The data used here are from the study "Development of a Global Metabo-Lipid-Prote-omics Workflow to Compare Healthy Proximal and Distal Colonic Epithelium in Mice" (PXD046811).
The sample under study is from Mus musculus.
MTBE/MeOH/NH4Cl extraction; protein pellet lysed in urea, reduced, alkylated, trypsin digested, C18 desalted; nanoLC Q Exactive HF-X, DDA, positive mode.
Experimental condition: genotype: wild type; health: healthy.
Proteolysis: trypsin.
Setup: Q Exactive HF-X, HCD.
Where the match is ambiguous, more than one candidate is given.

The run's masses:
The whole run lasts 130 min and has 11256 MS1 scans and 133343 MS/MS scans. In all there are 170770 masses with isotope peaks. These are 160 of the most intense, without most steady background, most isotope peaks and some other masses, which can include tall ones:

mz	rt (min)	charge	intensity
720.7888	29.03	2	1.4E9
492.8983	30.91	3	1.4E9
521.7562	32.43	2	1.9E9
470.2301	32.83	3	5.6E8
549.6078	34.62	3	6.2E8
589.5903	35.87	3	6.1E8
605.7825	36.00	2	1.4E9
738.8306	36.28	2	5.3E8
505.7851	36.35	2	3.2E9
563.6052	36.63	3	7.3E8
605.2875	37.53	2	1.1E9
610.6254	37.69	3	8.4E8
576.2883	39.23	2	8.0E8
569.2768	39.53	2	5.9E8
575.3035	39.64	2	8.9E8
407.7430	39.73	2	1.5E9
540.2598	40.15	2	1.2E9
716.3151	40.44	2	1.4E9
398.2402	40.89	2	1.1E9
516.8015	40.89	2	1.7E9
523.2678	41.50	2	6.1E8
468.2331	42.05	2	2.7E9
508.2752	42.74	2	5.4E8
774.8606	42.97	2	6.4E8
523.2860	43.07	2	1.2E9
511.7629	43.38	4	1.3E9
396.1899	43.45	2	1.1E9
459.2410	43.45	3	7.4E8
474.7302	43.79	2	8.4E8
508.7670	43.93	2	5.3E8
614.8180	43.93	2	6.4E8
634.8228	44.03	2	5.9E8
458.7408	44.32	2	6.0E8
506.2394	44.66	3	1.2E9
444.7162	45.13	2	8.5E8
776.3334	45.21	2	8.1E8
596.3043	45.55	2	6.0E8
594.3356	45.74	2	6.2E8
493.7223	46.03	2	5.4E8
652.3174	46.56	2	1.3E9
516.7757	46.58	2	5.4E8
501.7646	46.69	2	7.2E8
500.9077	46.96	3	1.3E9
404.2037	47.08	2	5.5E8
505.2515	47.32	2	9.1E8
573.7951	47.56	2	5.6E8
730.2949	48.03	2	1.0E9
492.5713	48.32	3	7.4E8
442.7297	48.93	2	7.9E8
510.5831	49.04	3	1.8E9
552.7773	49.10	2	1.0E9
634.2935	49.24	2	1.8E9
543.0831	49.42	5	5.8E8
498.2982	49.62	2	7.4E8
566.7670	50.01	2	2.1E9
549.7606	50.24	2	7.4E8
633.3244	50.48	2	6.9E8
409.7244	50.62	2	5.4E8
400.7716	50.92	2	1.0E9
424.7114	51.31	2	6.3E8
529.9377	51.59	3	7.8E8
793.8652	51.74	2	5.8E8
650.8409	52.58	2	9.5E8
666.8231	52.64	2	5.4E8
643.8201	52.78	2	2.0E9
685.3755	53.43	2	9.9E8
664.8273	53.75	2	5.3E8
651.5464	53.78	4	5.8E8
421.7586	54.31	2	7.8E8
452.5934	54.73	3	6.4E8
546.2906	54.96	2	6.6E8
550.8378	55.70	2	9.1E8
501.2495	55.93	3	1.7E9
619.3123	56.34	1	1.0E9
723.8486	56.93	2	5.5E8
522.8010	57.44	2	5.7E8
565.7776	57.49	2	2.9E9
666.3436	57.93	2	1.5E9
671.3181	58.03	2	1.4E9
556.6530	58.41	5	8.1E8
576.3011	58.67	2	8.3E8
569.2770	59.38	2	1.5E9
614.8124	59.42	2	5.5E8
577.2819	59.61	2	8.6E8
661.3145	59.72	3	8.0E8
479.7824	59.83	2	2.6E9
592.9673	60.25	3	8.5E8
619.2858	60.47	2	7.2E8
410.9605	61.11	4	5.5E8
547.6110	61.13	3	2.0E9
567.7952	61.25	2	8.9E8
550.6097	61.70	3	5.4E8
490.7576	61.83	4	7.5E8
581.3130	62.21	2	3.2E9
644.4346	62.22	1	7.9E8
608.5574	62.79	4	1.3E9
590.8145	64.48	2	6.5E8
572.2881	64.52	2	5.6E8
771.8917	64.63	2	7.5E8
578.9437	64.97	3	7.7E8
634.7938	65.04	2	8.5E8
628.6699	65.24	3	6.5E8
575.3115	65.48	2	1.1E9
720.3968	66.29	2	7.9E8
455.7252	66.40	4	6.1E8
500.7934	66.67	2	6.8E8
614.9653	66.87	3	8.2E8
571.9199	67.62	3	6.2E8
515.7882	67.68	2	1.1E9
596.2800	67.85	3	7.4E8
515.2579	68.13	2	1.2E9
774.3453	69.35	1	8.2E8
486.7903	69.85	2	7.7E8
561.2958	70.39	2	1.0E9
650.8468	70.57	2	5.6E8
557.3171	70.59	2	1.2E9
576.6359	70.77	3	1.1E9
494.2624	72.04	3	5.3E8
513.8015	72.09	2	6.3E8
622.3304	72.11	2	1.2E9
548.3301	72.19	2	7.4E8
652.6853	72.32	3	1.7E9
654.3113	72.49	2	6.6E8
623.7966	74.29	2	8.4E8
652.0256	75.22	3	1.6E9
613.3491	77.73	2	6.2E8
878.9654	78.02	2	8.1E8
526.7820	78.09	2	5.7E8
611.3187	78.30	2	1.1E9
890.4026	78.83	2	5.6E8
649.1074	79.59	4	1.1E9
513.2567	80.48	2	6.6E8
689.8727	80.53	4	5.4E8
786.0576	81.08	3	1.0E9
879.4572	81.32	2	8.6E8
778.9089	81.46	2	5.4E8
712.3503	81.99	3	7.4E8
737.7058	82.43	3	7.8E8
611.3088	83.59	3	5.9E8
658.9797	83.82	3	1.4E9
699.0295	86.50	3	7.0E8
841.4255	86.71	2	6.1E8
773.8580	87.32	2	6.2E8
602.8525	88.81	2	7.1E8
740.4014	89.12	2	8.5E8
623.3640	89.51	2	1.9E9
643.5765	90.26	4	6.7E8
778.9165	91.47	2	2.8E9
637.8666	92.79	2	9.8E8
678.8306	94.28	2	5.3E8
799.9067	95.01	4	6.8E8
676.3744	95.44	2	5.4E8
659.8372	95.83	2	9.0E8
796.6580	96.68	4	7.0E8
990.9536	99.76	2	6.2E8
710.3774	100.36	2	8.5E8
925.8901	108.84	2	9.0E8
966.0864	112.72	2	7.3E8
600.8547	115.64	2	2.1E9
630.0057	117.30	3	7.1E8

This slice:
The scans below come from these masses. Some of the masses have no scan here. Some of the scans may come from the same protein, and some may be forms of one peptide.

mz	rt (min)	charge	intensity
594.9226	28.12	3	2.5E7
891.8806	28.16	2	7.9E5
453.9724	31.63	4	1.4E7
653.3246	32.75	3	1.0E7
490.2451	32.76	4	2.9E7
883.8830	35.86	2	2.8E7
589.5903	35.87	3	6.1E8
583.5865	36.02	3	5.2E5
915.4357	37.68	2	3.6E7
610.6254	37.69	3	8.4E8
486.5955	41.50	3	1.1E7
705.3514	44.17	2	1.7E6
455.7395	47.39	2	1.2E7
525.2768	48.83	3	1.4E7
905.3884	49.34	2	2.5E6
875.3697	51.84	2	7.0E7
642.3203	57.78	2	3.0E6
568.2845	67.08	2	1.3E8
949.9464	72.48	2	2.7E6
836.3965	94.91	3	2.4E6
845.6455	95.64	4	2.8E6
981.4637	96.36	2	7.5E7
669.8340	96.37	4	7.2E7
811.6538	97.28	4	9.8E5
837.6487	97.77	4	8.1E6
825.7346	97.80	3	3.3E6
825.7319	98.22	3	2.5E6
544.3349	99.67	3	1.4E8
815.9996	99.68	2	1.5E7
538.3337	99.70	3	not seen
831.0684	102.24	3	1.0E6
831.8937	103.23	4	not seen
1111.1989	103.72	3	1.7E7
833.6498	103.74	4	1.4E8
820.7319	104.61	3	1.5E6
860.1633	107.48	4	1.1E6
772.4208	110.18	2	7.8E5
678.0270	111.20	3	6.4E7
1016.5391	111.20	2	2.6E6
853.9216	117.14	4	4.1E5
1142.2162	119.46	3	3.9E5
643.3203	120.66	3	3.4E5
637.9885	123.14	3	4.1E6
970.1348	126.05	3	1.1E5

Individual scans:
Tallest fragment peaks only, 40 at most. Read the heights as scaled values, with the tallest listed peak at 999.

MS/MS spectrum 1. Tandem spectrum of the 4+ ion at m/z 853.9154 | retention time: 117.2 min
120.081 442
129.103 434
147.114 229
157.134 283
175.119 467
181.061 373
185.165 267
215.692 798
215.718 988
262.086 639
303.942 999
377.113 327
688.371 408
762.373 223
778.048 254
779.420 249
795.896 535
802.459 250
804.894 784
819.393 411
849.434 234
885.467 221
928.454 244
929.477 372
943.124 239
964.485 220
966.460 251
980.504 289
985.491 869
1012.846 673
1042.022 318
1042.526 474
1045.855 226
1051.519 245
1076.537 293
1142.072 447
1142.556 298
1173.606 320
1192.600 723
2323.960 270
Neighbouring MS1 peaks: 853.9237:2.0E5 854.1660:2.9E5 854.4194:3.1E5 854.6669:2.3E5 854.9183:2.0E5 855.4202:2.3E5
Top hit: NM(ox)DPLNDNVTSLLNASSDKFVADLW(kyn)KDVDR [very low, 30%]
Source protein: Myosin-11 (Myh11, O08638), if the peptide is right
Assigned peaks: 120.081 is immonium F, 175.119 is y1+, 262.086 is b2+, 377.113 is b3+, 849.434 is y14++, 928.454 is y16++, 980.504 is y26+++, 985.491 is y17++, 1012.846 is y27+++, 1042.022 is y18++, 1042.526 is y18++ 13C, 1142.072 is y20++, 1192.600 is y21++

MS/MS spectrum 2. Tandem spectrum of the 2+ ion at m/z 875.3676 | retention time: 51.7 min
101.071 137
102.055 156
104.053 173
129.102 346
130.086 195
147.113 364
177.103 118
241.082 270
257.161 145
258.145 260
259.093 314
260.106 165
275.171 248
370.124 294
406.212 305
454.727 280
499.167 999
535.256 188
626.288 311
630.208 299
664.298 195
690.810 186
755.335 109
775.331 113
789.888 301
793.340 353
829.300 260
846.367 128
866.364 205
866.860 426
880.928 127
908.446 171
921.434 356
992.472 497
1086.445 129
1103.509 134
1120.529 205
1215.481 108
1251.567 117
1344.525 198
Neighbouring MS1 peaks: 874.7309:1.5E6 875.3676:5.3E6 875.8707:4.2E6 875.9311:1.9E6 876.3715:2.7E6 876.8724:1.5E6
Top hit: (pyro)-QEEEMQAKEEEMQK [very high, 99%]
Source protein: Myosin-11 (Myh11, O08638)
Assigned peaks: 101.071 is immonium Q, 102.055 is immonium E, 104.053 is immonium M, 129.102 is y1-H2O+, 130.086 is y1-NH3+, 147.113 is y1+, 241.082 is b2+, 257.161 is y2-H2O+, 258.145 is y2-NH3+, 259.093 is internal EE, 260.106 is internal MQ, 275.171 is y2+, 370.124 is b3+, 406.212 is y3+, 499.167 is b4+, 535.256 is y4+, 626.288 is y10++, 630.208 is b5+, 664.298 is y5+, 690.810 is y11++, 755.335 is y12++, 775.331 is y6-H2O+, 793.340 is y6+, 829.300 is b7+, 866.364 is prec-H2O++, 866.860 is prec-NH3++, 921.434 is y7+, 992.472 is y8+, 1086.445 is b9+, 1103.509 is y9-NH3+, 1120.529 is y9+, 1215.481 is b10+, 1251.567 is y10+, 1344.525 is b11+

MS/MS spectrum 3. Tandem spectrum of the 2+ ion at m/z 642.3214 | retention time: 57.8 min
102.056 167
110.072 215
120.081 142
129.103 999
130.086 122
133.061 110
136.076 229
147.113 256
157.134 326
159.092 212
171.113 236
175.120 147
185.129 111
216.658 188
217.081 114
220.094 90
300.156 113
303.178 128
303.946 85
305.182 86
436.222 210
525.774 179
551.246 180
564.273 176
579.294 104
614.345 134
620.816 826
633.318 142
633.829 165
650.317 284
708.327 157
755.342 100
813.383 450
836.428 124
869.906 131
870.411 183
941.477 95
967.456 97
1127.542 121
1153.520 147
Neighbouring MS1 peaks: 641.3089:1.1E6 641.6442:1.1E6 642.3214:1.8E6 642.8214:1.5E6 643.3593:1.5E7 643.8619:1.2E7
Top hit: (carb)-IGEKYVDMSAK [moderate, 80%]; or IGEK(carb)YVDMSAK [very low, 10%]
The fragments leave the site open.
Source protein: ATP synthase peripheral stalk subunit OSCP, mitochondrial (Atp5po, Q9DB20)
Assigned peaks under the best match: 102.056 is immonium E, 129.103 is a1+, 130.086 is y1-NH3+, 136.076 is immonium Y, 147.113 is y1+, 305.182 is y3+, 436.222 is y4+, 551.246 is y5+, 564.273 is y10++, 633.318 is prec-H2O++, 650.317 is y6+, 813.383 is y7+, 941.477 is y8+, 1127.542 is y10+

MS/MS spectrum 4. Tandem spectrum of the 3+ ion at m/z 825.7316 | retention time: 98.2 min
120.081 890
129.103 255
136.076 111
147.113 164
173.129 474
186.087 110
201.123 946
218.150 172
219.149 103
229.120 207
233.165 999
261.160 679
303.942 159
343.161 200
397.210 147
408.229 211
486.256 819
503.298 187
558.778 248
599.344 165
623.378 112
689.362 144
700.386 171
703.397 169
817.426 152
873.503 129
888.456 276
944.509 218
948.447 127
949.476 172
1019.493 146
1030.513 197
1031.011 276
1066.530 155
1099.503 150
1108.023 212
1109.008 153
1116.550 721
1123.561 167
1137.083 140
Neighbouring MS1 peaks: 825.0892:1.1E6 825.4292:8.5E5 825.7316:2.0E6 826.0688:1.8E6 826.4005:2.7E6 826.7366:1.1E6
Top hit: FLFVDKNFM(ox)NSPMAQADWVAK [very high, 99%]
Source protein: Myosin-11 (Myh11, O08638)
Assigned peaks: 120.081 is immonium F, 129.103 is y1-H2O+, 147.113 is y1+, 201.123 is y2-NH3+, 218.150 is y2+, 233.165 is a2+, 261.160 is b2+, 408.229 is b3+, 503.298 is y4+, 558.778 is y10++, 689.362 is y6+, 817.426 is y7+, 888.456 is y8+, 1019.493 is y9+, 1108.023 is y19++, 1116.550 is y10+

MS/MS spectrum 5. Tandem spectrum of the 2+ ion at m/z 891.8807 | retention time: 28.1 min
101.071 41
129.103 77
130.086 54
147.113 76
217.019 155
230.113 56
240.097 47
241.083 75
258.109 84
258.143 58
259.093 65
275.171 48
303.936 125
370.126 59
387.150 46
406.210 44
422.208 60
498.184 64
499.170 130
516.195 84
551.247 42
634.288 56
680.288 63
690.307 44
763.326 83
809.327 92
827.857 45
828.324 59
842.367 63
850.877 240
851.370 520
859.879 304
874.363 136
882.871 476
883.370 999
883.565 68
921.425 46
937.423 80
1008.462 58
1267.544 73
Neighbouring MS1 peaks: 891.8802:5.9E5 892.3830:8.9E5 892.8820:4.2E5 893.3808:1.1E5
Top hit: QEEEMQAKEEEM(ox)QK [very high, 99%]
Source protein: Myosin-11 (Myh11, O08638)
Assigned peaks: 101.071 is a1+, 129.103 is y1-H2O+, 130.086 is y1-NH3+, 147.113 is y1+, 230.113 is a2+, 240.097 is b2-H2O+, 241.083 is b2-NH3+, 258.109 is b2+, 258.143 is y2-NH3+, 259.093 is internal EE, 275.171 is y2+, 370.126 is b3-NH3+, 387.150 is b3+, 422.208 is y3+, 498.184 is b4-H2O+, 499.170 is b4-NH3+, 516.195 is b4+, 551.247 is y4+, 634.288 is y10++, 680.288 is y5+, 690.307 is y11-NH3++, 763.326 is y12++, 809.327 is y6+, 827.857 is y13++, 828.324 is b7-H2O+, 859.879 is prec-CH4SO++, 882.871 is prec-H2O++, 883.370 is prec-NH3++, 937.423 is y7+, 1008.462 is y8+, 1267.544 is y10+

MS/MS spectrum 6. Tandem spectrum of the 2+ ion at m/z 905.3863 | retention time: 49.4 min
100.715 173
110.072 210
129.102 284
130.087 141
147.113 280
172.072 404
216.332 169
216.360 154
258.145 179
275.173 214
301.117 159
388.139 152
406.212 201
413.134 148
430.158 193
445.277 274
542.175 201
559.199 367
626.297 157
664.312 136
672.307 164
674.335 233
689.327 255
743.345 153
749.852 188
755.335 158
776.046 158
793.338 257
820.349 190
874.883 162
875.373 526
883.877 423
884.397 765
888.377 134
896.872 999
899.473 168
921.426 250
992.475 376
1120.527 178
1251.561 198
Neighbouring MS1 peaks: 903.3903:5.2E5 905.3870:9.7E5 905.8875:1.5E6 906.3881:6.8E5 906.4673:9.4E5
Against scan 2, the neutral mass is about 60.04 Da heavier. Recurring here: scan 2's y3+, y6+, y7+, y8+, y9+, y10+, y10++ and y12++. Shifted by that mass: scan 2's b2+ to 301.117, b3+ to 430.158, b4+ to 559.199.
Top hit: (carb)-QEEEMQAKEEEMQK [high, 85%]
Source protein: Myosin-11 (Myh11, O08638)
Assigned peaks: 129.102 is y1-H2O+, 130.087 is y1-NH3+, 147.113 is y1+, 172.072 is b1+, 258.145 is y2-NH3+, 275.173 is y2+, 301.117 is b2+, 388.139 is internal EEE, 406.212 is y3+, 413.134 is b3-NH3+, 430.158 is b3+, 542.175 is b4-NH3+, 559.199 is b4+, 626.297 is y10++, 755.335 is y12++, 793.338 is y6+, 896.872 is prec-NH3++, 921.426 is y7+, 992.475 is y8+, 1120.527 is y9+, 1251.561 is y10+

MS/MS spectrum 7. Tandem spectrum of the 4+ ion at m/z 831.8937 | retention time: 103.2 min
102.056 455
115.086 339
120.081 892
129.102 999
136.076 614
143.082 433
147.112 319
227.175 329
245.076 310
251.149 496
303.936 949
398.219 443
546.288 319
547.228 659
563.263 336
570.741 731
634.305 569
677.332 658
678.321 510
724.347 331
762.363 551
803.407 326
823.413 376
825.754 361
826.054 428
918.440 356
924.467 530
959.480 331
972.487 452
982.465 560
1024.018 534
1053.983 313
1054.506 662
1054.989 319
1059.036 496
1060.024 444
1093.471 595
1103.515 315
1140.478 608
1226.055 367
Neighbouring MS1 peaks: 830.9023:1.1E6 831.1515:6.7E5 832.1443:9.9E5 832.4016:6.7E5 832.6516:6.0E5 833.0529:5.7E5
Top hit: RALETQM(ox)EEMKTQLEELEDELQATEDAK [low, 45%]; or RALETQMEEM(ox)KTQLEELEDELQATEDAK [very low, 15%]
The fragments leave the site open.
Source protein: a variant or close relative of Myosin-11 (Myh11, O08638), if the peptide is right
Assigned peaks under the best match: 102.056 is immonium E, 129.102 is y1-H2O+, 147.112 is y1+, 563.263 is y5+, 634.305 is y6+, 762.363 is y7+, 982.465 is b16++, 1103.515 is b18++

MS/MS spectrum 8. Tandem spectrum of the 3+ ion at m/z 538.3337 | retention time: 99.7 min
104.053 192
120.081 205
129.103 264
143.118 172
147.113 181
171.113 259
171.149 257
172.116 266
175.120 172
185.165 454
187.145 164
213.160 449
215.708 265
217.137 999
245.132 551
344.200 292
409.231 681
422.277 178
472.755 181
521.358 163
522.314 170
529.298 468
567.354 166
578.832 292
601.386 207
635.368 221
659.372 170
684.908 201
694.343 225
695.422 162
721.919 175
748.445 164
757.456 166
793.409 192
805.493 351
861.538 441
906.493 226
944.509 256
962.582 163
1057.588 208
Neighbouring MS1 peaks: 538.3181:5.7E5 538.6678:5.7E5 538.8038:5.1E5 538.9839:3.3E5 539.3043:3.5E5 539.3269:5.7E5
Top hit: VVS(-h2o)SVLQLGNIVFKK [very low, 20%]; or VVSS(-h2o)VLQLGNIVFKK [very low, 20%]
The fragments leave the site open.
Source protein: Myosin-11 (Myh11, O08638), if the peptide is right
Assigned peaks under the best match: 120.081 is immonium F, 129.103 is y1-H2O+, 147.113 is y1+, 171.149 is a2+, 422.277 is y3+, 567.354 is b6+, 695.422 is b7+, 748.445 is y14-H2O++, 757.456 is y14++, 805.493 is y7+

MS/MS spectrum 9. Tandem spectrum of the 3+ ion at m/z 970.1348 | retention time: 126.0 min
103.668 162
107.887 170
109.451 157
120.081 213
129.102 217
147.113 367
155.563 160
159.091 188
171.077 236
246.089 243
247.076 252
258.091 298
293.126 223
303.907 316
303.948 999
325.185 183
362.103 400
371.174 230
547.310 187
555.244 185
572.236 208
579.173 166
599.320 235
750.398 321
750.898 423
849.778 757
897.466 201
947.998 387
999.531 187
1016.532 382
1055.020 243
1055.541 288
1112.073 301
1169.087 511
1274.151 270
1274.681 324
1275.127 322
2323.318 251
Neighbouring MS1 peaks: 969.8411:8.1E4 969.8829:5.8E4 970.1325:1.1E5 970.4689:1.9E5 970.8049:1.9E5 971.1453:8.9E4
Top hit: N(deam)MDPLNDNVTSLLNASSDKFVADLWK [high, 85%]
Source protein: Myosin-11 (Myh11, O08638)
Assigned peaks: 120.081 is immonium F, 129.102 is y1-H2O+, 147.113 is y1+, 159.091 is immonium W, 247.076 is b2+, 325.185 is internal PLN, 362.103 is b3+, 572.236 is b5+, 849.778 is y23+++, 897.466 is y16++, 947.998 is y17++, 1112.073 is y20++, 1169.087 is y21++, 1274.151 is y23++

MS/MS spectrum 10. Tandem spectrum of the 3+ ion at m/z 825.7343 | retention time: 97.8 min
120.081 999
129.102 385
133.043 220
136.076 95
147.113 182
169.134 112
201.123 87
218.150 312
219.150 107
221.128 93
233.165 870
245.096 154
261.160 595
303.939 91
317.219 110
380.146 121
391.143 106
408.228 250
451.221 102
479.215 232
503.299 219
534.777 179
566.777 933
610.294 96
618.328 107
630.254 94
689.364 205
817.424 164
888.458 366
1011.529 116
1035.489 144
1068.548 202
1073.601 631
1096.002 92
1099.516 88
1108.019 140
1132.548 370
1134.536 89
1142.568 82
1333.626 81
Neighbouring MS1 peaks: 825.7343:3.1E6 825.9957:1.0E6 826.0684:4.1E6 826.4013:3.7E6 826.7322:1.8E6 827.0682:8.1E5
Same precursor as scan 4 and at about the same time. A modification may sit on another residue here, which would move the fragments between the two sites. Recurring here: that scan's b3+, y1+, y2+, y4+, y6+, y7+, y8+ and y19++.
Top hit: FLFVDKNFMNSPM(ox)AQADWVAK [very high, 99%]
Source protein: Myosin-11 (Myh11, O08638)
Assigned peaks: 120.081 is immonium F, 129.102 is y1-H2O+, 147.113 is y1+, 201.123 is y2-NH3+, 218.150 is y2+, 233.165 is a2+, 245.096 is internal PM(ox), 261.160 is b2+, 317.219 is y3+, 408.228 is b3+, 503.299 is y4+, 534.777 is y10-CH4SO++, 566.777 is y10++, 610.294 is y11++, 618.328 is y5+, 630.254 is internal PM(ox)AQAD, 689.364 is y6+, 817.424 is y7+, 888.458 is y8+, 1011.529 is b8+, 1035.489 is y9+, 1068.548 is y10-CH4SO+, 1099.516 is y19-NH3++, 1108.019 is y19++, 1132.548 is y10+, 1142.568 is b9+, 1333.626 is y12+

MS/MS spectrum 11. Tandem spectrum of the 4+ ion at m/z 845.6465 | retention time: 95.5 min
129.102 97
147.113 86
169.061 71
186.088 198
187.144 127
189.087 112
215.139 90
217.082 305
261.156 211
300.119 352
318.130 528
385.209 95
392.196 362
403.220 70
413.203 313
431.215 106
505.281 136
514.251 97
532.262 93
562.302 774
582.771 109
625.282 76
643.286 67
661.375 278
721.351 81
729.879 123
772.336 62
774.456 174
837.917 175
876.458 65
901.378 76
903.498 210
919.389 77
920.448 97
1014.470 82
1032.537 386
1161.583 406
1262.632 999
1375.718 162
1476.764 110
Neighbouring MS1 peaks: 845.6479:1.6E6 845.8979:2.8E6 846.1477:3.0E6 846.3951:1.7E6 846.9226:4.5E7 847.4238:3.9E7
Top hit: GQLSDDEKFLFVDKNFMNSPM(ox)AQADW(diox)VAK [very low, 30%]; or GQLSDDEKFLFVDKNFMNSP(ox)MAQADW(diox)VAK [very low, 5%]
The fragments leave the site open.
Source protein: Myosin-11 (Myh11, O08638), if the peptide is right
Assigned peaks under the best match: 129.102 is y1-H2O+, 147.113 is y1+, 169.061 is b2-NH3+, 186.088 is b2+, 582.771 is y10++, 721.351 is y6+, 920.448 is y8+

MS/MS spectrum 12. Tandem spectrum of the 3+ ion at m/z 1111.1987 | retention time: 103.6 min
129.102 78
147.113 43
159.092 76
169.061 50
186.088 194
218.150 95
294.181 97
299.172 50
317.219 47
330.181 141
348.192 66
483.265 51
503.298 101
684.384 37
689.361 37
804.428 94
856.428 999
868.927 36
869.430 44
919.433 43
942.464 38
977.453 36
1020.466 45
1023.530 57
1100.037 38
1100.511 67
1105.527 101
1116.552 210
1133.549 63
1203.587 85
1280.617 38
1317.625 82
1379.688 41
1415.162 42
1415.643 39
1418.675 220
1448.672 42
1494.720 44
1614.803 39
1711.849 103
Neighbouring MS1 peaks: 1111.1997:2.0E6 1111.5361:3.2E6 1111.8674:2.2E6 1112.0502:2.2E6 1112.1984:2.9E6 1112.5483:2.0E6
Against scan 10, the neutral mass is about 856.39 Da heavier. Recurring here: scan 10's y1+, y2+, y3+, y4+ and y6+.
Top hit: GQLSDDEKFLFVDKNFMNSPMAQADWVAK [very high, 99%]
Source protein: Myosin-11 (Myh11, O08638)
Assigned peaks: 129.102 is y1-H2O+, 147.113 is y1+, 159.092 is immonium W, 169.061 is b2-NH3+, 186.088 is b2+, 218.150 is y2+, 299.172 is b3+, 317.219 is y3+, 503.298 is y4+, 689.361 is y6+, 868.927 is b15++, 869.430 is b15++ 13C, 919.433 is y16++, 942.464 is b16++, 1020.466 is b9+, 1105.527 is prec-NH3+++, 1116.552 is y10+, 1133.549 is b10+, 1203.587 is y11+, 1280.617 is b11+, 1317.625 is y12+, 1379.688 is b12+, 1415.162 is b25++, 1448.672 is y13+, 1494.720 is b13+
Further peaks fit a co-eluting peptide: FSLYPPVPGQESSLQWAGMK (2+), giving 348.192 is b3+, 804.428 is b7+, 1418.675 is y13+, 1614.803 is y15+, 1711.849 is y16+

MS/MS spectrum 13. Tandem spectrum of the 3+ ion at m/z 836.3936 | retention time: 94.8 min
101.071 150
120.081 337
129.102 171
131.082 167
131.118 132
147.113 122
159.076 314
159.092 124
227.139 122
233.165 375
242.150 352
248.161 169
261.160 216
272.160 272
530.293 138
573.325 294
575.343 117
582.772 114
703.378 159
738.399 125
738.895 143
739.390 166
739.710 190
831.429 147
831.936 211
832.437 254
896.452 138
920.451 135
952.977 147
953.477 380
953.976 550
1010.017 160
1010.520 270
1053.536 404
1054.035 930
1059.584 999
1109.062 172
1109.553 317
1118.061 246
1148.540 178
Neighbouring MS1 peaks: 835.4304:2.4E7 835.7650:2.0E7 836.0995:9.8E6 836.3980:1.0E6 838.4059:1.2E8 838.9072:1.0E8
Top hit: FLFVDKNFM(ox)NSPMAQADW(diox)VAK [very low, 20%]; or FLFVDKNFMNSPM(ox)AQADW(diox)VAK [very low, 10%]
The fragments leave the site open.
Source protein: Myosin-11 (Myh11, O08638), if the peptide is right
Assigned peaks under the best match: 101.071 is immonium Q, 120.081 is immonium F, 129.102 is y1-H2O+, 147.113 is y1+, 159.092 is immonium W, 233.165 is a2+, 261.160 is b2+, 920.451 is y8+, 1148.540 is y10+

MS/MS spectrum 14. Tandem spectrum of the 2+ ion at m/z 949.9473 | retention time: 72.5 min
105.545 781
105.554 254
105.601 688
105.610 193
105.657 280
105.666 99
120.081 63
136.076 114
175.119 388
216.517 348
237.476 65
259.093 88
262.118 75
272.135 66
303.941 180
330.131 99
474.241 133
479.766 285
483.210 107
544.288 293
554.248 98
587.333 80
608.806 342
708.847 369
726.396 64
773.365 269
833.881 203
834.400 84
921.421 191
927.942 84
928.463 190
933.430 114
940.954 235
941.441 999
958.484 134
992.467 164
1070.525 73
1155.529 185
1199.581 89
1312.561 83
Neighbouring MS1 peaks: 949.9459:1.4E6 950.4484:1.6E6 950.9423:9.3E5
Top hit: (pyro)-QLEEAEEESQRINANR [very high, 99%]
Source protein: a variant or close relative of Myosin-11 (Myh11, O08638)
Assigned peaks: 175.119 is y1+, 259.093 is internal EE, 272.135 is y2-NH3+, 330.131 is internal EEA, 474.241 is y4+, 479.766 is y8++, 483.210 is b4+, 544.288 is y9++, 554.248 is b5+, 587.333 is y5+, 608.806 is y10++, 708.847 is y12++, 726.396 is y6-NH3+, 773.365 is y13++, 940.954 is prec-H2O++, 941.441 is prec-NH3++, 1070.525 is y9-NH3+, 1199.581 is y10-NH3+, 1312.561 is b11+

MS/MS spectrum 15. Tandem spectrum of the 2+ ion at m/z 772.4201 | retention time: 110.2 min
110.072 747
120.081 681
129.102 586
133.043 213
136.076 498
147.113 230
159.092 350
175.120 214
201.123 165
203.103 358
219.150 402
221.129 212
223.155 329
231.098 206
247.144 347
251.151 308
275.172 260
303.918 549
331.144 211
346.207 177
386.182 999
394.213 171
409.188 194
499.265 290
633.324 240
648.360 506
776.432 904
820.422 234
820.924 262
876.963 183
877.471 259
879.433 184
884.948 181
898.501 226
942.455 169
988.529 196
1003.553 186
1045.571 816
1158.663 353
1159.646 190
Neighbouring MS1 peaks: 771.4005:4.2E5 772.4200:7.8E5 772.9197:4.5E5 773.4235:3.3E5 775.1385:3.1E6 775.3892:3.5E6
Top hit: TFHIFYYLLAGAK [very high, 99%]
Source protein: Myosin-11 (Myh11, O08638)
Assigned peaks: 110.072 is immonium H, 120.081 is immonium F, 129.102 is y1-H2O+, 136.076 is immonium Y, 147.113 is y1+, 201.123 is y2-NH3+, 221.129 is a2+, 223.155 is internal HI-CO, 251.151 is internal HI, 275.172 is y3+, 346.207 is y4+, 386.182 is b3+, 499.265 is b4+, 648.360 is y11++, 898.501 is y8+, 1045.571 is y9+, 1158.663 is y10+

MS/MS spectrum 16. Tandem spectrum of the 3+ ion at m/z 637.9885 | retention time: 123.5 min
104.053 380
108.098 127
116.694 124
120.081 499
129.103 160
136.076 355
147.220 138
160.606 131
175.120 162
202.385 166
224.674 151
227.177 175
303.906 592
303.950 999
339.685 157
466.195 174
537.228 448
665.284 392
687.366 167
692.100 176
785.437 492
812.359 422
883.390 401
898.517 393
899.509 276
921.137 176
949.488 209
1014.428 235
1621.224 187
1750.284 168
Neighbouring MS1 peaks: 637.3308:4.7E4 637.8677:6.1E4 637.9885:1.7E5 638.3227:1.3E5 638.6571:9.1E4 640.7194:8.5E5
Top hit: DLKITDVIMAFQAMC(cam)R [very high, 99%]
Source protein: Myosin-11 (Myh11, O08638)
Assigned peaks: 104.053 is immonium M, 120.081 is immonium F, 175.120 is y1+, 466.195 is y3+, 537.228 is y4+, 665.284 is y5+, 785.437 is b7+, 812.359 is y6+, 883.390 is y7+, 898.517 is b8+, 1014.428 is y8+

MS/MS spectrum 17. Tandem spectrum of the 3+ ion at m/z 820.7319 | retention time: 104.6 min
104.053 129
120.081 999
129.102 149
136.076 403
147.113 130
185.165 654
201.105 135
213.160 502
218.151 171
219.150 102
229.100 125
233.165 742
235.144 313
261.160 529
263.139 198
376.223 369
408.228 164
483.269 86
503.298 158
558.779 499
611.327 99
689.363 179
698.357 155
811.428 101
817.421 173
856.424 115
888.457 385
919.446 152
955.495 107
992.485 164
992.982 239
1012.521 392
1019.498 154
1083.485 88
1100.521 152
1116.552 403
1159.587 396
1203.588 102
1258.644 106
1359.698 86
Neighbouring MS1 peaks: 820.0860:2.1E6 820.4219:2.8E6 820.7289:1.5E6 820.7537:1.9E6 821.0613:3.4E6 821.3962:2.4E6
Compared with scan 4, this peptide measures about 15.00 Da lighter. Recurring here: that scan's y2+, y4+, y6+, y7+, y8+, y9+, y10+ and y10++. Moved by the same mass, divided by the ion's charge: scan 4's y19++ to 1100.521.
Top hit: FLFVDKN(deam)FMNSPMAQADWVAK [moderate, 75%]
Source protein: Myosin-11 (Myh11, O08638), if the peptide is right
Assigned peaks: 104.053 is immonium M, 120.081 is immonium F, 129.102 is y1-H2O+, 147.113 is y1+, 201.105 is internal PM-CO, 218.151 is y2+, 229.100 is internal PM, 233.165 is a2+, 261.160 is b2+, 408.228 is b3+, 503.298 is y4+, 558.779 is y10++, 689.363 is y6+, 817.421 is y7+, 888.457 is y8+, 1012.521 is b8+, 1019.498 is y9+, 1100.521 is y19++, 1116.552 is y10+, 1203.588 is y11+

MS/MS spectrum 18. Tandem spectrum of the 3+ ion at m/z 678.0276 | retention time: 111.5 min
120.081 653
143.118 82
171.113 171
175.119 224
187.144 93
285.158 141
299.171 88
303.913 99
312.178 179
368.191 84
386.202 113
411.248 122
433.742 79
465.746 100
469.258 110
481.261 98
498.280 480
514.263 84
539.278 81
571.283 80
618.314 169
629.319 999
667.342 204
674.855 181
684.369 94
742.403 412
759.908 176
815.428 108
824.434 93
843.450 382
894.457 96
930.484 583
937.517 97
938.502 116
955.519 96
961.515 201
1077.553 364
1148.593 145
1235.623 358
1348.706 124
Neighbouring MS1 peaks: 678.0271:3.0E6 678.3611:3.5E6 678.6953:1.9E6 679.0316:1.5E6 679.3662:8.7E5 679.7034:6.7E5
Top hit: LGNTQGIISAFSTIMSVHR [very high, 99%]
Source protein: ATP synthase peripheral stalk subunit OSCP, mitochondrial (Atp5po, Q9DB20)
Assigned peaks: 120.081 is immonium F, 143.118 is a2+, 171.113 is b2+, 175.119 is y1+, 285.158 is b3+, 299.171 is internal QGI, 312.178 is y2+, 368.191 is b4-H2O+, 386.202 is b4+, 411.248 is y3+, 465.746 is y8++, 498.280 is y4+, 514.263 is b5+, 539.278 is y9++, 571.283 is b6+, 618.314 is y11++, 629.319 is y5+, 667.342 is b7-NH3+, 674.855 is y12++, 684.369 is b7+, 742.403 is y6+, 759.908 is y14++, 815.428 is y15-NH3++, 843.450 is y7+, 930.484 is y8+, 937.517 is b10-H2O+, 938.502 is b10-NH3+, 955.519 is b10+, 1077.553 is y9+, 1148.593 is y10+, 1235.623 is y11+, 1348.706 is y12+

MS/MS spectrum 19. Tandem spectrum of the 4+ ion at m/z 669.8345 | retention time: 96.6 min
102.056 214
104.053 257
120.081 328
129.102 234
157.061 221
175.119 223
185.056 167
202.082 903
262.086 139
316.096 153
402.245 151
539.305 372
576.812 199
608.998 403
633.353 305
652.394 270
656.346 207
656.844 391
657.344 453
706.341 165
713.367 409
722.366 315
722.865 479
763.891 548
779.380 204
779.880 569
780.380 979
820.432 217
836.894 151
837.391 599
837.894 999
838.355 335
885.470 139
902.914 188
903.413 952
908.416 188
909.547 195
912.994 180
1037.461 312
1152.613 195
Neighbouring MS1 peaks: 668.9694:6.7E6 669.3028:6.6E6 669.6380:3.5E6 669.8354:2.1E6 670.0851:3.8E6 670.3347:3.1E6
Top hit: FSKVEDMAELTC(cam)LNEASVLHNLR [very high, 99%]
Source protein: Myosin-11 (Myh11, O08638)
Assigned peaks: 102.056 is immonium E, 104.053 is immonium M, 120.081 is immonium F, 175.119 is y1+, 402.245 is y3+, 539.305 is y4+, 576.812 is y10++, 633.353 is y11++, 652.394 is y5+, 706.341 is b6+, 713.367 is y12++, 763.891 is y13++, 820.432 is y14++, 908.416 is b8+, 1037.461 is b9+, 1152.613 is y10+

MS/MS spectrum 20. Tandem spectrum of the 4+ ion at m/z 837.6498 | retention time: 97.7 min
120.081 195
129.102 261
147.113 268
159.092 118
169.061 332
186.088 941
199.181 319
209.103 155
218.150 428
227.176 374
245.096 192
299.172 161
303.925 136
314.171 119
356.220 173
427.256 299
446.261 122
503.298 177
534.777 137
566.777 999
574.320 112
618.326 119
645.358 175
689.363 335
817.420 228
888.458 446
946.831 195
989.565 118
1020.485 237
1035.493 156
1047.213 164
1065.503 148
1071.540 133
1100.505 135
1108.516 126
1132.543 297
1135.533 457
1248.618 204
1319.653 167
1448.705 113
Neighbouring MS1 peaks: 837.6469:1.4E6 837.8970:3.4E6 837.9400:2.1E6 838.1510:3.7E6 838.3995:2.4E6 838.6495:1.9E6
Relative to scan 12, the neutral mass is about 16.00 Da heavier. Shared peaks include scan 12's b2+, b3+, y1+, y2+, y4+ and y6+. Shifted by that mass: that scan's y10+ to 1132.543.
Top hit: GQLSDDEKFLFVDKNFMNSPM(ox)AQADWVAK [high, 90%]
Source protein: Myosin-11 (Myh11, O08638)
Assigned peaks: 120.081 is immonium F, 129.102 is y1-H2O+, 147.113 is y1+, 159.092 is immonium W, 169.061 is b2-NH3+, 186.088 is b2+, 218.150 is y2+, 245.096 is internal PM(ox), 299.172 is b3+, 503.298 is y4+, 534.777 is y10-CH4SO++, 566.777 is y10++, 618.326 is y5+, 689.363 is y6+, 817.420 is y7+, 888.458 is y8+, 1035.493 is y9+, 1108.516 is b19++, 1132.543 is y10+
Further peaks fit a co-eluting peptide: LLEALDDM(ox)LAQDIAK (2+), giving 227.176 is b2+, 356.220 is b3+, 427.256 is b4+, 446.261 is y4+, 574.320 is y5+, 645.358 is y6+, 1135.533 is y10+, 1248.618 is y11+, 1319.653 is y12+

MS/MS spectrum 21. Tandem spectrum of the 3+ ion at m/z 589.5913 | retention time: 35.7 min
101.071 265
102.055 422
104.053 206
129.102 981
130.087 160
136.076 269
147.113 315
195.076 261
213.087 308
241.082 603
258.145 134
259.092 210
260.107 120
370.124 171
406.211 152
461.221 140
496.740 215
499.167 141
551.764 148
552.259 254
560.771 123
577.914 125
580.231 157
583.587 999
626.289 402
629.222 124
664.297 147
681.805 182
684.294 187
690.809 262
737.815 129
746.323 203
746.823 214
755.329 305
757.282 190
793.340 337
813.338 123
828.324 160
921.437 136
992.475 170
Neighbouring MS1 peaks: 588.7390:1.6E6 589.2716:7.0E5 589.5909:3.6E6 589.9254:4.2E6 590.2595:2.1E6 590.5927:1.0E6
Compared with scan 5, this peptide measures about 15.99 Da lighter. The peaks in common include that scan's y1+. Shifted by that mass: that scan's y3+ to 406.211, y5+ to 664.297, y6+ to 793.340, y7+ to 921.437, y8+ to 992.475.
Top hit: QEEEMQAKEEEMQK [very high, 99%]
Source protein: Myosin-11 (Myh11, O08638)
Assigned peaks: 101.071 is a1+, 102.055 is immonium E, 104.053 is immonium M, 129.102 is y1-H2O+, 130.087 is y1-NH3+, 147.113 is y1+, 241.082 is b2-NH3+, 258.145 is y2-NH3+, 259.092 is internal EE, 260.107 is internal MQ, 370.124 is b3-NH3+, 406.211 is y3+, 461.221 is y7++, 496.740 is y8++, 499.167 is b4-NH3+, 551.764 is y9-H2O++, 552.259 is y9-NH3++, 560.771 is y9++, 583.587 is prec-H2O+++, 626.289 is y10++, 629.222 is b5-H2O+, 664.297 is y5+, 681.805 is y11-H2O++, 690.809 is y11++, 746.323 is y12-H2O++, 746.823 is y12-NH3++, 755.329 is y12++, 757.282 is b6-H2O+, 793.340 is y6+, 828.324 is b7-H2O+, 921.437 is y7+, 992.475 is y8+

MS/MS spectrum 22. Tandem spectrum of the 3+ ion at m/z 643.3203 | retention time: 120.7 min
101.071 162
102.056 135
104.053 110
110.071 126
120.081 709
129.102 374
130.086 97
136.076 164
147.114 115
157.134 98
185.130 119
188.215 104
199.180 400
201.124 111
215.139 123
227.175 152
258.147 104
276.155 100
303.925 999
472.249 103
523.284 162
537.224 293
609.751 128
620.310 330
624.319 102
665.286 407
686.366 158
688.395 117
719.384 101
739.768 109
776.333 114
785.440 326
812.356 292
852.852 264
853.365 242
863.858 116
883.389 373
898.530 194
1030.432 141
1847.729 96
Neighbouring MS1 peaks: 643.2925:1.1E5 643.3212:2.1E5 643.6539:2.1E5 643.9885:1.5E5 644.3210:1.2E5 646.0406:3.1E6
Against scan 16, the neutral mass is about 16.00 Da heavier. The peaks in common include scan 16's b7+, b8+, y4+, y5+, y6+ and y7+. Moved by the same mass: that scan's y8+ to 1030.432.
Top hit: DLKITDVIM(ox)AFQAMC(cam)R [high, 90%]
Source protein: Myosin-11 (Myh11, O08638)
Assigned peaks: 101.071 is immonium Q, 104.053 is immonium M, 120.081 is immonium F, 201.124 is a2+, 523.284 is b9++, 537.224 is y4+, 665.286 is y5+, 686.366 is b6+, 785.440 is b7+, 812.356 is y6+, 883.389 is y7+, 898.530 is b8+, 1030.432 is y8+

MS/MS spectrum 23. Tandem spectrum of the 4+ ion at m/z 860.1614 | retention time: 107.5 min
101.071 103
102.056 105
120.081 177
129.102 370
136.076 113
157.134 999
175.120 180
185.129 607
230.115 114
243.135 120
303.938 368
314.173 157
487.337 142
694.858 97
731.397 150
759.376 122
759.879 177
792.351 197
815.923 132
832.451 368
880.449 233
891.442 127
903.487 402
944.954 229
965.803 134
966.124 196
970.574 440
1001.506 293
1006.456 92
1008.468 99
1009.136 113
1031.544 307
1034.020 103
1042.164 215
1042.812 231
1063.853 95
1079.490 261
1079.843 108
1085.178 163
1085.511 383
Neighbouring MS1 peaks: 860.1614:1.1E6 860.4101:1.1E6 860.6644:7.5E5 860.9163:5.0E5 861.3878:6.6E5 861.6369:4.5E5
Top hit: ALETQM(ox)EEMKTQLEELEDELQATEDAKLR [low, 50%]; or ALETQMEEM(ox)KTQLEELEDELQATEDAKLR [low, 45%]
The fragments leave the site open.
Source protein: a variant or close relative of Myosin-11 (Myh11, O08638)
Assigned peaks under the best match: 101.071 is immonium Q, 102.056 is immonium E, 157.134 is a2+, 175.120 is y1+, 185.129 is b2+, 230.115 is internal TQ, 243.135 is internal LE, 314.173 is b3+, 487.337 is y4+, 694.858 is y12++, 731.397 is y6+, 759.376 is y13++, 759.879 is y13++ 13C, 815.923 is y14++, 832.451 is y7+, 880.449 is y15++, 903.487 is y8+, 944.954 is y16++, 965.803 is y24+++, 1001.506 is y17++, 1008.468 is y25+++, 1031.544 is y9+, 1042.164 is y26+++, 1085.178 is y27+++, 1085.511 is y27+++ 13C

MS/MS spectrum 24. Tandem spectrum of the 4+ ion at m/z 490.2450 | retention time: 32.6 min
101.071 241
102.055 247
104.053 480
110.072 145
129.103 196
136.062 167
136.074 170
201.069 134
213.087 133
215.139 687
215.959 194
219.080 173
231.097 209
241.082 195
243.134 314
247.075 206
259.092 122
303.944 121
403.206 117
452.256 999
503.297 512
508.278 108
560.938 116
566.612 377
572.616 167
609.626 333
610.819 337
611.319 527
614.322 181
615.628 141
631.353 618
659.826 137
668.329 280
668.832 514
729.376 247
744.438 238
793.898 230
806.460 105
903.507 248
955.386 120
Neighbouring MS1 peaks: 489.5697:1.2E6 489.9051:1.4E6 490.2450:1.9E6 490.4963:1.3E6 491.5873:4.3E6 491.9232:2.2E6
Top hit: LEEEEDRGQQLQAERK [high, 90%]
Source protein: a variant or close relative of Myosin-11 (Myh11, O08638)
Assigned peaks: 101.071 is immonium Q, 102.055 is immonium E, 129.103 is y1-H2O+, 215.139 is a2+, 243.134 is b2+, 503.297 is y4+, 572.616 is y14+++, 614.322 is y5-NH3+, 615.628 is y15+++, 631.353 is y5+, 729.376 is y12++, 744.438 is y6+, 793.898 is y13++

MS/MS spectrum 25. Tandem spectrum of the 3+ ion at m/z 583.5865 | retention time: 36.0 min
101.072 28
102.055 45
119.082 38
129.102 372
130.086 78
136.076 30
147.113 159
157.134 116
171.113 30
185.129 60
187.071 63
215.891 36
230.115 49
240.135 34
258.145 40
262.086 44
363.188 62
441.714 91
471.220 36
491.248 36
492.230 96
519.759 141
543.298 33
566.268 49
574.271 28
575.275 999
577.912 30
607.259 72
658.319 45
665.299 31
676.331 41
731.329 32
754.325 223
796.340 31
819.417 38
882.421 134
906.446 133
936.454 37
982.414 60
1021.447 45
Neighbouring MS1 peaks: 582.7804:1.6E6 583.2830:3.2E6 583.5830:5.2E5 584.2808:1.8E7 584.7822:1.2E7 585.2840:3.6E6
Top hit: QEE(-h2o)EMQAKEEEMQK [very low, 5%]; or QE(-h2o)EEMQAKEEEMQK [very low, 5%]; or QEEE(-h2o)MQAKEEEMQK [very low, 5%]; or DSPENGETAIGAEDSEK [very low, 5%]
Source protein: Myosin-11 (Myh11, O08638), if the peptide is right
Assigned peaks under the best match: 101.072 is a1+, 102.055 is immonium E, 129.102 is y1-H2O+, 130.086 is y1-NH3+, 147.113 is y1+, 230.115 is a2+, 258.145 is y2-NH3+, 577.912 is prec-NH3+++

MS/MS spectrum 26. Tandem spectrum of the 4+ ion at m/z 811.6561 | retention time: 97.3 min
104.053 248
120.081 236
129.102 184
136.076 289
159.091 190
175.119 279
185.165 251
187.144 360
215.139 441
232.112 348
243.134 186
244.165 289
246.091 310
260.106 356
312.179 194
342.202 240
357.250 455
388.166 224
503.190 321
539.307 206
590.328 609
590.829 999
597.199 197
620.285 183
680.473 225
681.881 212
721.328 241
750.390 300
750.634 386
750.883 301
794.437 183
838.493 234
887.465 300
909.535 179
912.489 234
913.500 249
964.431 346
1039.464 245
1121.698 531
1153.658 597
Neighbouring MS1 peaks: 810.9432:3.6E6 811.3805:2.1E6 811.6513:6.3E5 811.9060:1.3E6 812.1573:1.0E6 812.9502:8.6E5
Top hit: MNPPKFSKVEDMAELTC(cam)LNEASVLHNLR [low, 60%]
Source protein: Myosin-11 (Myh11, O08638), if the peptide is right
Assigned peaks: 104.053 is immonium M, 120.081 is immonium F, 175.119 is y1+, 246.091 is b2+, 539.307 is y4+, 750.390 is y26++++, 750.634 is y26++++ 13C, 750.883 is y26++++ 13C2, 838.493 is y7+, 909.535 is y8+, 912.489 is b8-H2O+, 913.500 is b8-H2O+ 13C

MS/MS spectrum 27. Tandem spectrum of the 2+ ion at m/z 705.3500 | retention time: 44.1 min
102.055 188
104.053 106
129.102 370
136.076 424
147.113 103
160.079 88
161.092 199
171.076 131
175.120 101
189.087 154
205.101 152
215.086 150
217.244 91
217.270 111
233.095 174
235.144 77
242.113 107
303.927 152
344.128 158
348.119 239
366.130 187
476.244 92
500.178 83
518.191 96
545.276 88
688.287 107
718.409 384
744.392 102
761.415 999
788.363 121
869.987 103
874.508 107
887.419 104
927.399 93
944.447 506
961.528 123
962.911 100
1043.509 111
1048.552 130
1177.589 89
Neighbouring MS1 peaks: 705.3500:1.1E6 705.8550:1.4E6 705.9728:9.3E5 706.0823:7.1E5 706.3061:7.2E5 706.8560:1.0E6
Top hit: MTESSLPSASK(carb)TK [high, 85%]
Source protein: Myosin-11 (Myh11, O08638)
Assigned peaks: 102.055 is immonium E, 104.053 is immonium M, 129.102 is y1-H2O+, 147.113 is y1+, 205.101 is a2+, 215.086 is b2-H2O+, 233.095 is b2+, 344.128 is b3-H2O+, 518.191 is b5-H2O+, 744.392 is y7-NH3+, 761.415 is y7+, 874.508 is y8+, 961.528 is y9+, 1048.552 is y10+, 1177.589 is y11+

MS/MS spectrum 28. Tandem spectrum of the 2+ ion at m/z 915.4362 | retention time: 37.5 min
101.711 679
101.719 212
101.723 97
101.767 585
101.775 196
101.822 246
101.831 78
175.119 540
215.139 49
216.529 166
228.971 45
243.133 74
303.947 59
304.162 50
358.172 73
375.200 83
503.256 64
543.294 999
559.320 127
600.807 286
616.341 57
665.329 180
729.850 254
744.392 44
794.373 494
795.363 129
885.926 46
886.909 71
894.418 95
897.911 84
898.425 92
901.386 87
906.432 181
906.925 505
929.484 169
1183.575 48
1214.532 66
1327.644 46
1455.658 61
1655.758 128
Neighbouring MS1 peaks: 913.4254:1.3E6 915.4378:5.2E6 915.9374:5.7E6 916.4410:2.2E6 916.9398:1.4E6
Against scan 24, this peptide measures about 128.09 Da lighter. Shared peaks include scan 24's b2+. Moved by the same mass, divided by the ion's charge: scan 24's y4+ to 375.200 (y3+ here), y5+ to 503.256 (y4+ here), y6+ to 616.341 (y5+ here), y12++ to 665.329 (y11++ here), y13++ to 729.850 (y12++ here).
Top hit: LEEEEDRGQQLQAER [very high, 99%]
Source protein: a variant or close relative of Myosin-11 (Myh11, O08638)
Assigned peaks: 175.119 is y1+, 215.139 is a2+, 243.133 is b2+, 304.162 is y2+, 358.172 is y3-NH3+, 375.200 is y3+, 503.256 is y4+, 543.294 is y9++, 600.807 is y10++, 616.341 is y5+, 665.329 is y11++, 729.850 is y12++, 744.392 is y6+, 794.373 is y13++, 901.386 is b7+, 906.432 is prec-H2O++, 906.925 is prec-NH3++, 929.484 is y8+, 1183.575 is y10-NH3+, 1214.532 is b10+, 1455.658 is b12+, 1655.758 is b14+

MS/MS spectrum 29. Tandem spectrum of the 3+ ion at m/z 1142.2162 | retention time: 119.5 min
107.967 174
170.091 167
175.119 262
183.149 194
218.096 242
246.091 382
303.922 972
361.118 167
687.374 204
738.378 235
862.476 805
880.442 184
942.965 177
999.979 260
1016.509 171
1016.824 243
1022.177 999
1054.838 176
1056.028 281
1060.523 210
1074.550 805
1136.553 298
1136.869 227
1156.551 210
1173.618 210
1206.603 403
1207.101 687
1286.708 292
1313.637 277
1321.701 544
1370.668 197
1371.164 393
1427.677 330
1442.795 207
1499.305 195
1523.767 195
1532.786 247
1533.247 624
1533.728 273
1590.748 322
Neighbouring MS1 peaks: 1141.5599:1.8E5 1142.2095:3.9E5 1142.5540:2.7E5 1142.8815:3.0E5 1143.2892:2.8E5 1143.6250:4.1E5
Top hit: NMDPLNDNVTSLLNASSDKFVADLW(diox)KDVDR [very low, 35%]
Source protein: Myosin-11 (Myh11, O08638), if the peptide is right
Assigned peaks: 175.119 is y1+, 218.096 is a2+, 246.091 is b2+, 361.118 is b3+, 1022.177 is y27+++, 1056.028 is y18++, 1060.523 is y8-H2O+, 1136.553 is prec-NH3+++, 1206.603 is y21++, 1207.101 is y21++ 13C, 1370.668 is y24++, 1371.164 is y24++ 13C, 1427.677 is b13+, 1523.767 is y12+, 1532.786 is y27++

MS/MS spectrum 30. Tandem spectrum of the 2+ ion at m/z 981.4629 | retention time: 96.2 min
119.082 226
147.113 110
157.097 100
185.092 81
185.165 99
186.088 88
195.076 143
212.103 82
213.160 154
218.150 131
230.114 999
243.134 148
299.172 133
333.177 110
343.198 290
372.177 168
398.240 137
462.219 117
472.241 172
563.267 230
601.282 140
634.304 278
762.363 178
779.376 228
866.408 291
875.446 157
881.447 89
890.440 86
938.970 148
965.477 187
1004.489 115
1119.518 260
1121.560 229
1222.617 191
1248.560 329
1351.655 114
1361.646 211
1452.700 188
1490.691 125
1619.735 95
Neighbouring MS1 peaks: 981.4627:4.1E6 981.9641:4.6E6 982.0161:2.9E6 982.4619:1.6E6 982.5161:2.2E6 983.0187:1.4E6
Top hit: TQLEELEDELQATEDAK [very high, 99%]
Source protein: a variant or close relative of Myosin-11 (Myh11, O08638)
Assigned peaks: 147.113 is y1+, 212.103 is b2-H2O+, 218.150 is y2+, 230.114 is b2+, 243.134 is internal LE, 333.177 is y3+, 343.198 is b3+, 372.177 is internal LEE, 462.219 is y4+, 472.241 is b4+, 563.267 is y5+, 601.282 is b5+, 634.304 is y6+, 762.363 is y7+, 875.446 is y8+, 1004.489 is y9+, 1119.518 is y10+, 1248.560 is y11+, 1361.646 is y12+, 1490.691 is y13+, 1619.735 is y14+
Further peaks fit a co-eluting peptide: VLGQLTETGVVSPEQFMK (2+), giving 213.160 is b2+, 398.240 is b4+, 779.376 is y6+, 866.408 is y7+, 965.477 is y8+, 1121.560 is y10+, 1222.617 is y11+, 1351.655 is y12+, 1452.700 is y13+

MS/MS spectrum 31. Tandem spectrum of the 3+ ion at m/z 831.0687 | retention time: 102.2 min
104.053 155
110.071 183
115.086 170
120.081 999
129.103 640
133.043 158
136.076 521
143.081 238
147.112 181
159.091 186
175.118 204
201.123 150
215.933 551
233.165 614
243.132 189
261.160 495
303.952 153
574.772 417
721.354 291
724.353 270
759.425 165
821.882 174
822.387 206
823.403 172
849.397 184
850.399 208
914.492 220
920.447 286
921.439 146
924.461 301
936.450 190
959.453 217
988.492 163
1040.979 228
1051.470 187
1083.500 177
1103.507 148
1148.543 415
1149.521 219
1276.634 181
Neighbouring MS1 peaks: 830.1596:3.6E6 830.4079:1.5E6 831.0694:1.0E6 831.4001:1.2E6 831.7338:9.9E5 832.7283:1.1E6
Top hit: FLFVDKNFMNSPMAQADW(diox)VAK [very low, 35%]
Source protein: Myosin-11 (Myh11, O08638), if the peptide is right
Assigned peaks: 104.053 is immonium M, 120.081 is immonium F, 129.103 is y1-H2O+, 147.112 is y1+, 159.091 is immonium W, 201.123 is y2-NH3+, 233.165 is a2+, 261.160 is b2+, 574.772 is y10++, 721.354 is y6+, 821.882 is b14++, 822.387 is b14++ 13C, 849.397 is y7+, 920.447 is y8+, 921.439 is b16++, 1051.470 is y9+, 1148.543 is y10+

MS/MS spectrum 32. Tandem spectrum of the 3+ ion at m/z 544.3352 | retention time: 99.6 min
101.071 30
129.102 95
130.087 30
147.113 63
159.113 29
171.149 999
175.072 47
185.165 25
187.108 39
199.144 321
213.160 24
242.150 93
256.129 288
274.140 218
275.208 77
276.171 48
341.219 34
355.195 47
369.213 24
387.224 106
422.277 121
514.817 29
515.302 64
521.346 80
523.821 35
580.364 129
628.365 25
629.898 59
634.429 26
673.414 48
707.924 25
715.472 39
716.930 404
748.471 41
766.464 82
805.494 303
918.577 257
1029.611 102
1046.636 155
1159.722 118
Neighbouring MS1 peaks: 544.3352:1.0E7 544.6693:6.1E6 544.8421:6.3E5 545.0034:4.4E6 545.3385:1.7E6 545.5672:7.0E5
Top hit: VVSSVLQLGNIVFKK [very high, 99%]
Source protein: Myosin-11 (Myh11, O08638)
Assigned peaks: 101.071 is immonium Q, 129.102 is y1-H2O+, 130.087 is y1-NH3+, 147.113 is y1+, 159.113 is internal VS-CO, 171.149 is a2+, 175.072 is internal SS, 185.165 is internal VL-CO, 187.108 is internal VS, 199.144 is b2+, 213.160 is internal VL, 242.150 is internal LQ, 256.129 is internal VSS-H2O, 274.140 is internal VSS, 275.208 is y2+, 276.171 is internal FK, 341.219 is internal VLQ, 355.195 is b4-H2O+, 387.224 is internal SSVL, 422.277 is y3+, 521.346 is y4+, 523.821 is y9++, 580.364 is y10++, 629.898 is y11++, 634.429 is y5+, 673.414 is y12++, 707.924 is y13-H2O++, 716.930 is y13++, 748.471 is y6+, 766.464 is y14++, 805.494 is y7+, 918.577 is y8+, 1029.611 is y9-NH3+, 1046.636 is y9+, 1159.722 is y10+

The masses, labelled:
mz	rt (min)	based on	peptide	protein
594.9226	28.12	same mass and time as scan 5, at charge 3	QEEEMQAKEEEM(ox)QK	Myh11
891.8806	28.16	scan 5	QEEEMQAKEEEM(ox)QK	Myh11
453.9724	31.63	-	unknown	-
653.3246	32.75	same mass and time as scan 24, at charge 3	LEEEEDRGQQLQAERK	a variant or close relative of Myh11
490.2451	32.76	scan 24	LEEEEDRGQQLQAERK	a variant or close relative of Myh11
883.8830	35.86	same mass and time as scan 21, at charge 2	QEEEMQAKEEEMQK	Myh11
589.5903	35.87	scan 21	QEEEMQAKEEEMQK	Myh11
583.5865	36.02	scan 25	QEE(-h2o)EMQAKEEEMQK (only a guess)	Myh11, if the peptide is right
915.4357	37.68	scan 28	LEEEEDRGQQLQAER	a variant or close relative of Myh11
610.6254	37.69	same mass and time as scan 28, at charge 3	LEEEEDRGQQLQAER	a variant or close relative of Myh11
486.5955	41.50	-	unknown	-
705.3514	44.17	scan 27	MTESSLPSASK(carb)TK	Myh11
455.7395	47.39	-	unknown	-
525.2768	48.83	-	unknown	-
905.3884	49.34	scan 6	(carb)-QEEEMQAKEEEMQK	Myh11
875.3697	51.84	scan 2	(pyro)-QEEEMQAKEEEMQK	Myh11
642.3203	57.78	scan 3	(carb)-IGEKYVDMSAK (site uncertain)	Atp5po
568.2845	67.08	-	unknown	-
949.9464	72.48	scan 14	(pyro)-QLEEAEEESQRINANR	a variant or close relative of Myh11
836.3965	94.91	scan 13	FLFVDKNFM(ox)NSPMAQADW(diox)VAK (only a guess)	Myh11, if the peptide is right
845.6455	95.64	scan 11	GQLSDDEKFLFVDKNFMNSPM(ox)AQADW(diox)VAK (only a guess)	Myh11, if the peptide is right
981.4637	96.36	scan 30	TQLEELEDELQATEDAK	a variant or close relative of Myh11
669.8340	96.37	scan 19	FSKVEDMAELTC(cam)LNEASVLHNLR	Myh11
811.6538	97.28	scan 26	MNPPKFSKVEDMAELTC(cam)LNEASVLHNLR (uncertain)	Myh11, if the peptide is right
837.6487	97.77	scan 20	GQLSDDEKFLFVDKNFMNSPM(ox)AQADWVAK	Myh11
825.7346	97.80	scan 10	FLFVDKNFMNSPM(ox)AQADWVAK	Myh11
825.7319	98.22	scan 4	FLFVDKNFM(ox)NSPMAQADWVAK	Myh11
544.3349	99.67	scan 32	VVSSVLQLGNIVFKK	Myh11
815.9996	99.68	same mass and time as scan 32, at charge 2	VVSSVLQLGNIVFKK	Myh11
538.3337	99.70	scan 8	VVS(-h2o)SVLQLGNIVFKK (only a guess)	Myh11, if the peptide is right
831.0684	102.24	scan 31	FLFVDKNFMNSPMAQADW(diox)VAK (only a guess)	Myh11, if the peptide is right
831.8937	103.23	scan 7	RALETQM(ox)EEMKTQLEELEDELQATEDAK (only a guess)	a variant or close relative of Myh11, if the peptide is right
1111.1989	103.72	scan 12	GQLSDDEKFLFVDKNFMNSPMAQADWVAK	Myh11
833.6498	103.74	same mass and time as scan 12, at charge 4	GQLSDDEKFLFVDKNFMNSPMAQADWVAK	Myh11
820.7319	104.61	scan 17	FLFVDKN(deam)FMNSPMAQADWVAK (uncertain)	Myh11, if the peptide is right
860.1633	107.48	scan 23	ALETQM(ox)EEMKTQLEELEDELQATEDAKLR (site uncertain)	a variant or close relative of Myh11
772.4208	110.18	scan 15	TFHIFYYLLAGAK	Myh11
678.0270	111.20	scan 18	LGNTQGIISAFSTIMSVHR	Atp5po
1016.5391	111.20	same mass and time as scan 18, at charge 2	LGNTQGIISAFSTIMSVHR	Atp5po
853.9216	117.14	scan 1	NM(ox)DPLNDNVTSLLNASSDKFVADLW(kyn)KDVDR (only a guess)	Myh11, if the peptide is right
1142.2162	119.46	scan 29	NMDPLNDNVTSLLNASSDKFVADLW(diox)KDVDR (only a guess)	Myh11, if the peptide is right
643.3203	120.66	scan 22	DLKITDVIM(ox)AFQAMC(cam)R	Myh11
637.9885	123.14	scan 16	DLKITDVIMAFQAMC(cam)R	Myh11
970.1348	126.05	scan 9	N(deam)MDPLNDNVTSLLNASSDKFVADLWK	Myh11

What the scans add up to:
- Scans 2, 4, 5, 6, 9, 10, 12, 14, 15, 16, 19, 20, 21, 22, 23, 24, 27, 28, 30 and 32: 14 peptides of Myosin-11 (Myh11, O08638) or of its close relatives. Scans 1, 7, 8, 11, 13, 17, 25, 26, 29 and 31 may belong here too.
- Scans 3 and 18: 2 peptides of ATP synthase peripheral stalk subunit OSCP, mitochondrial (Atp5po, Q9DB20). These scans cover residues 118-136 and 189-199 of its 213 residues.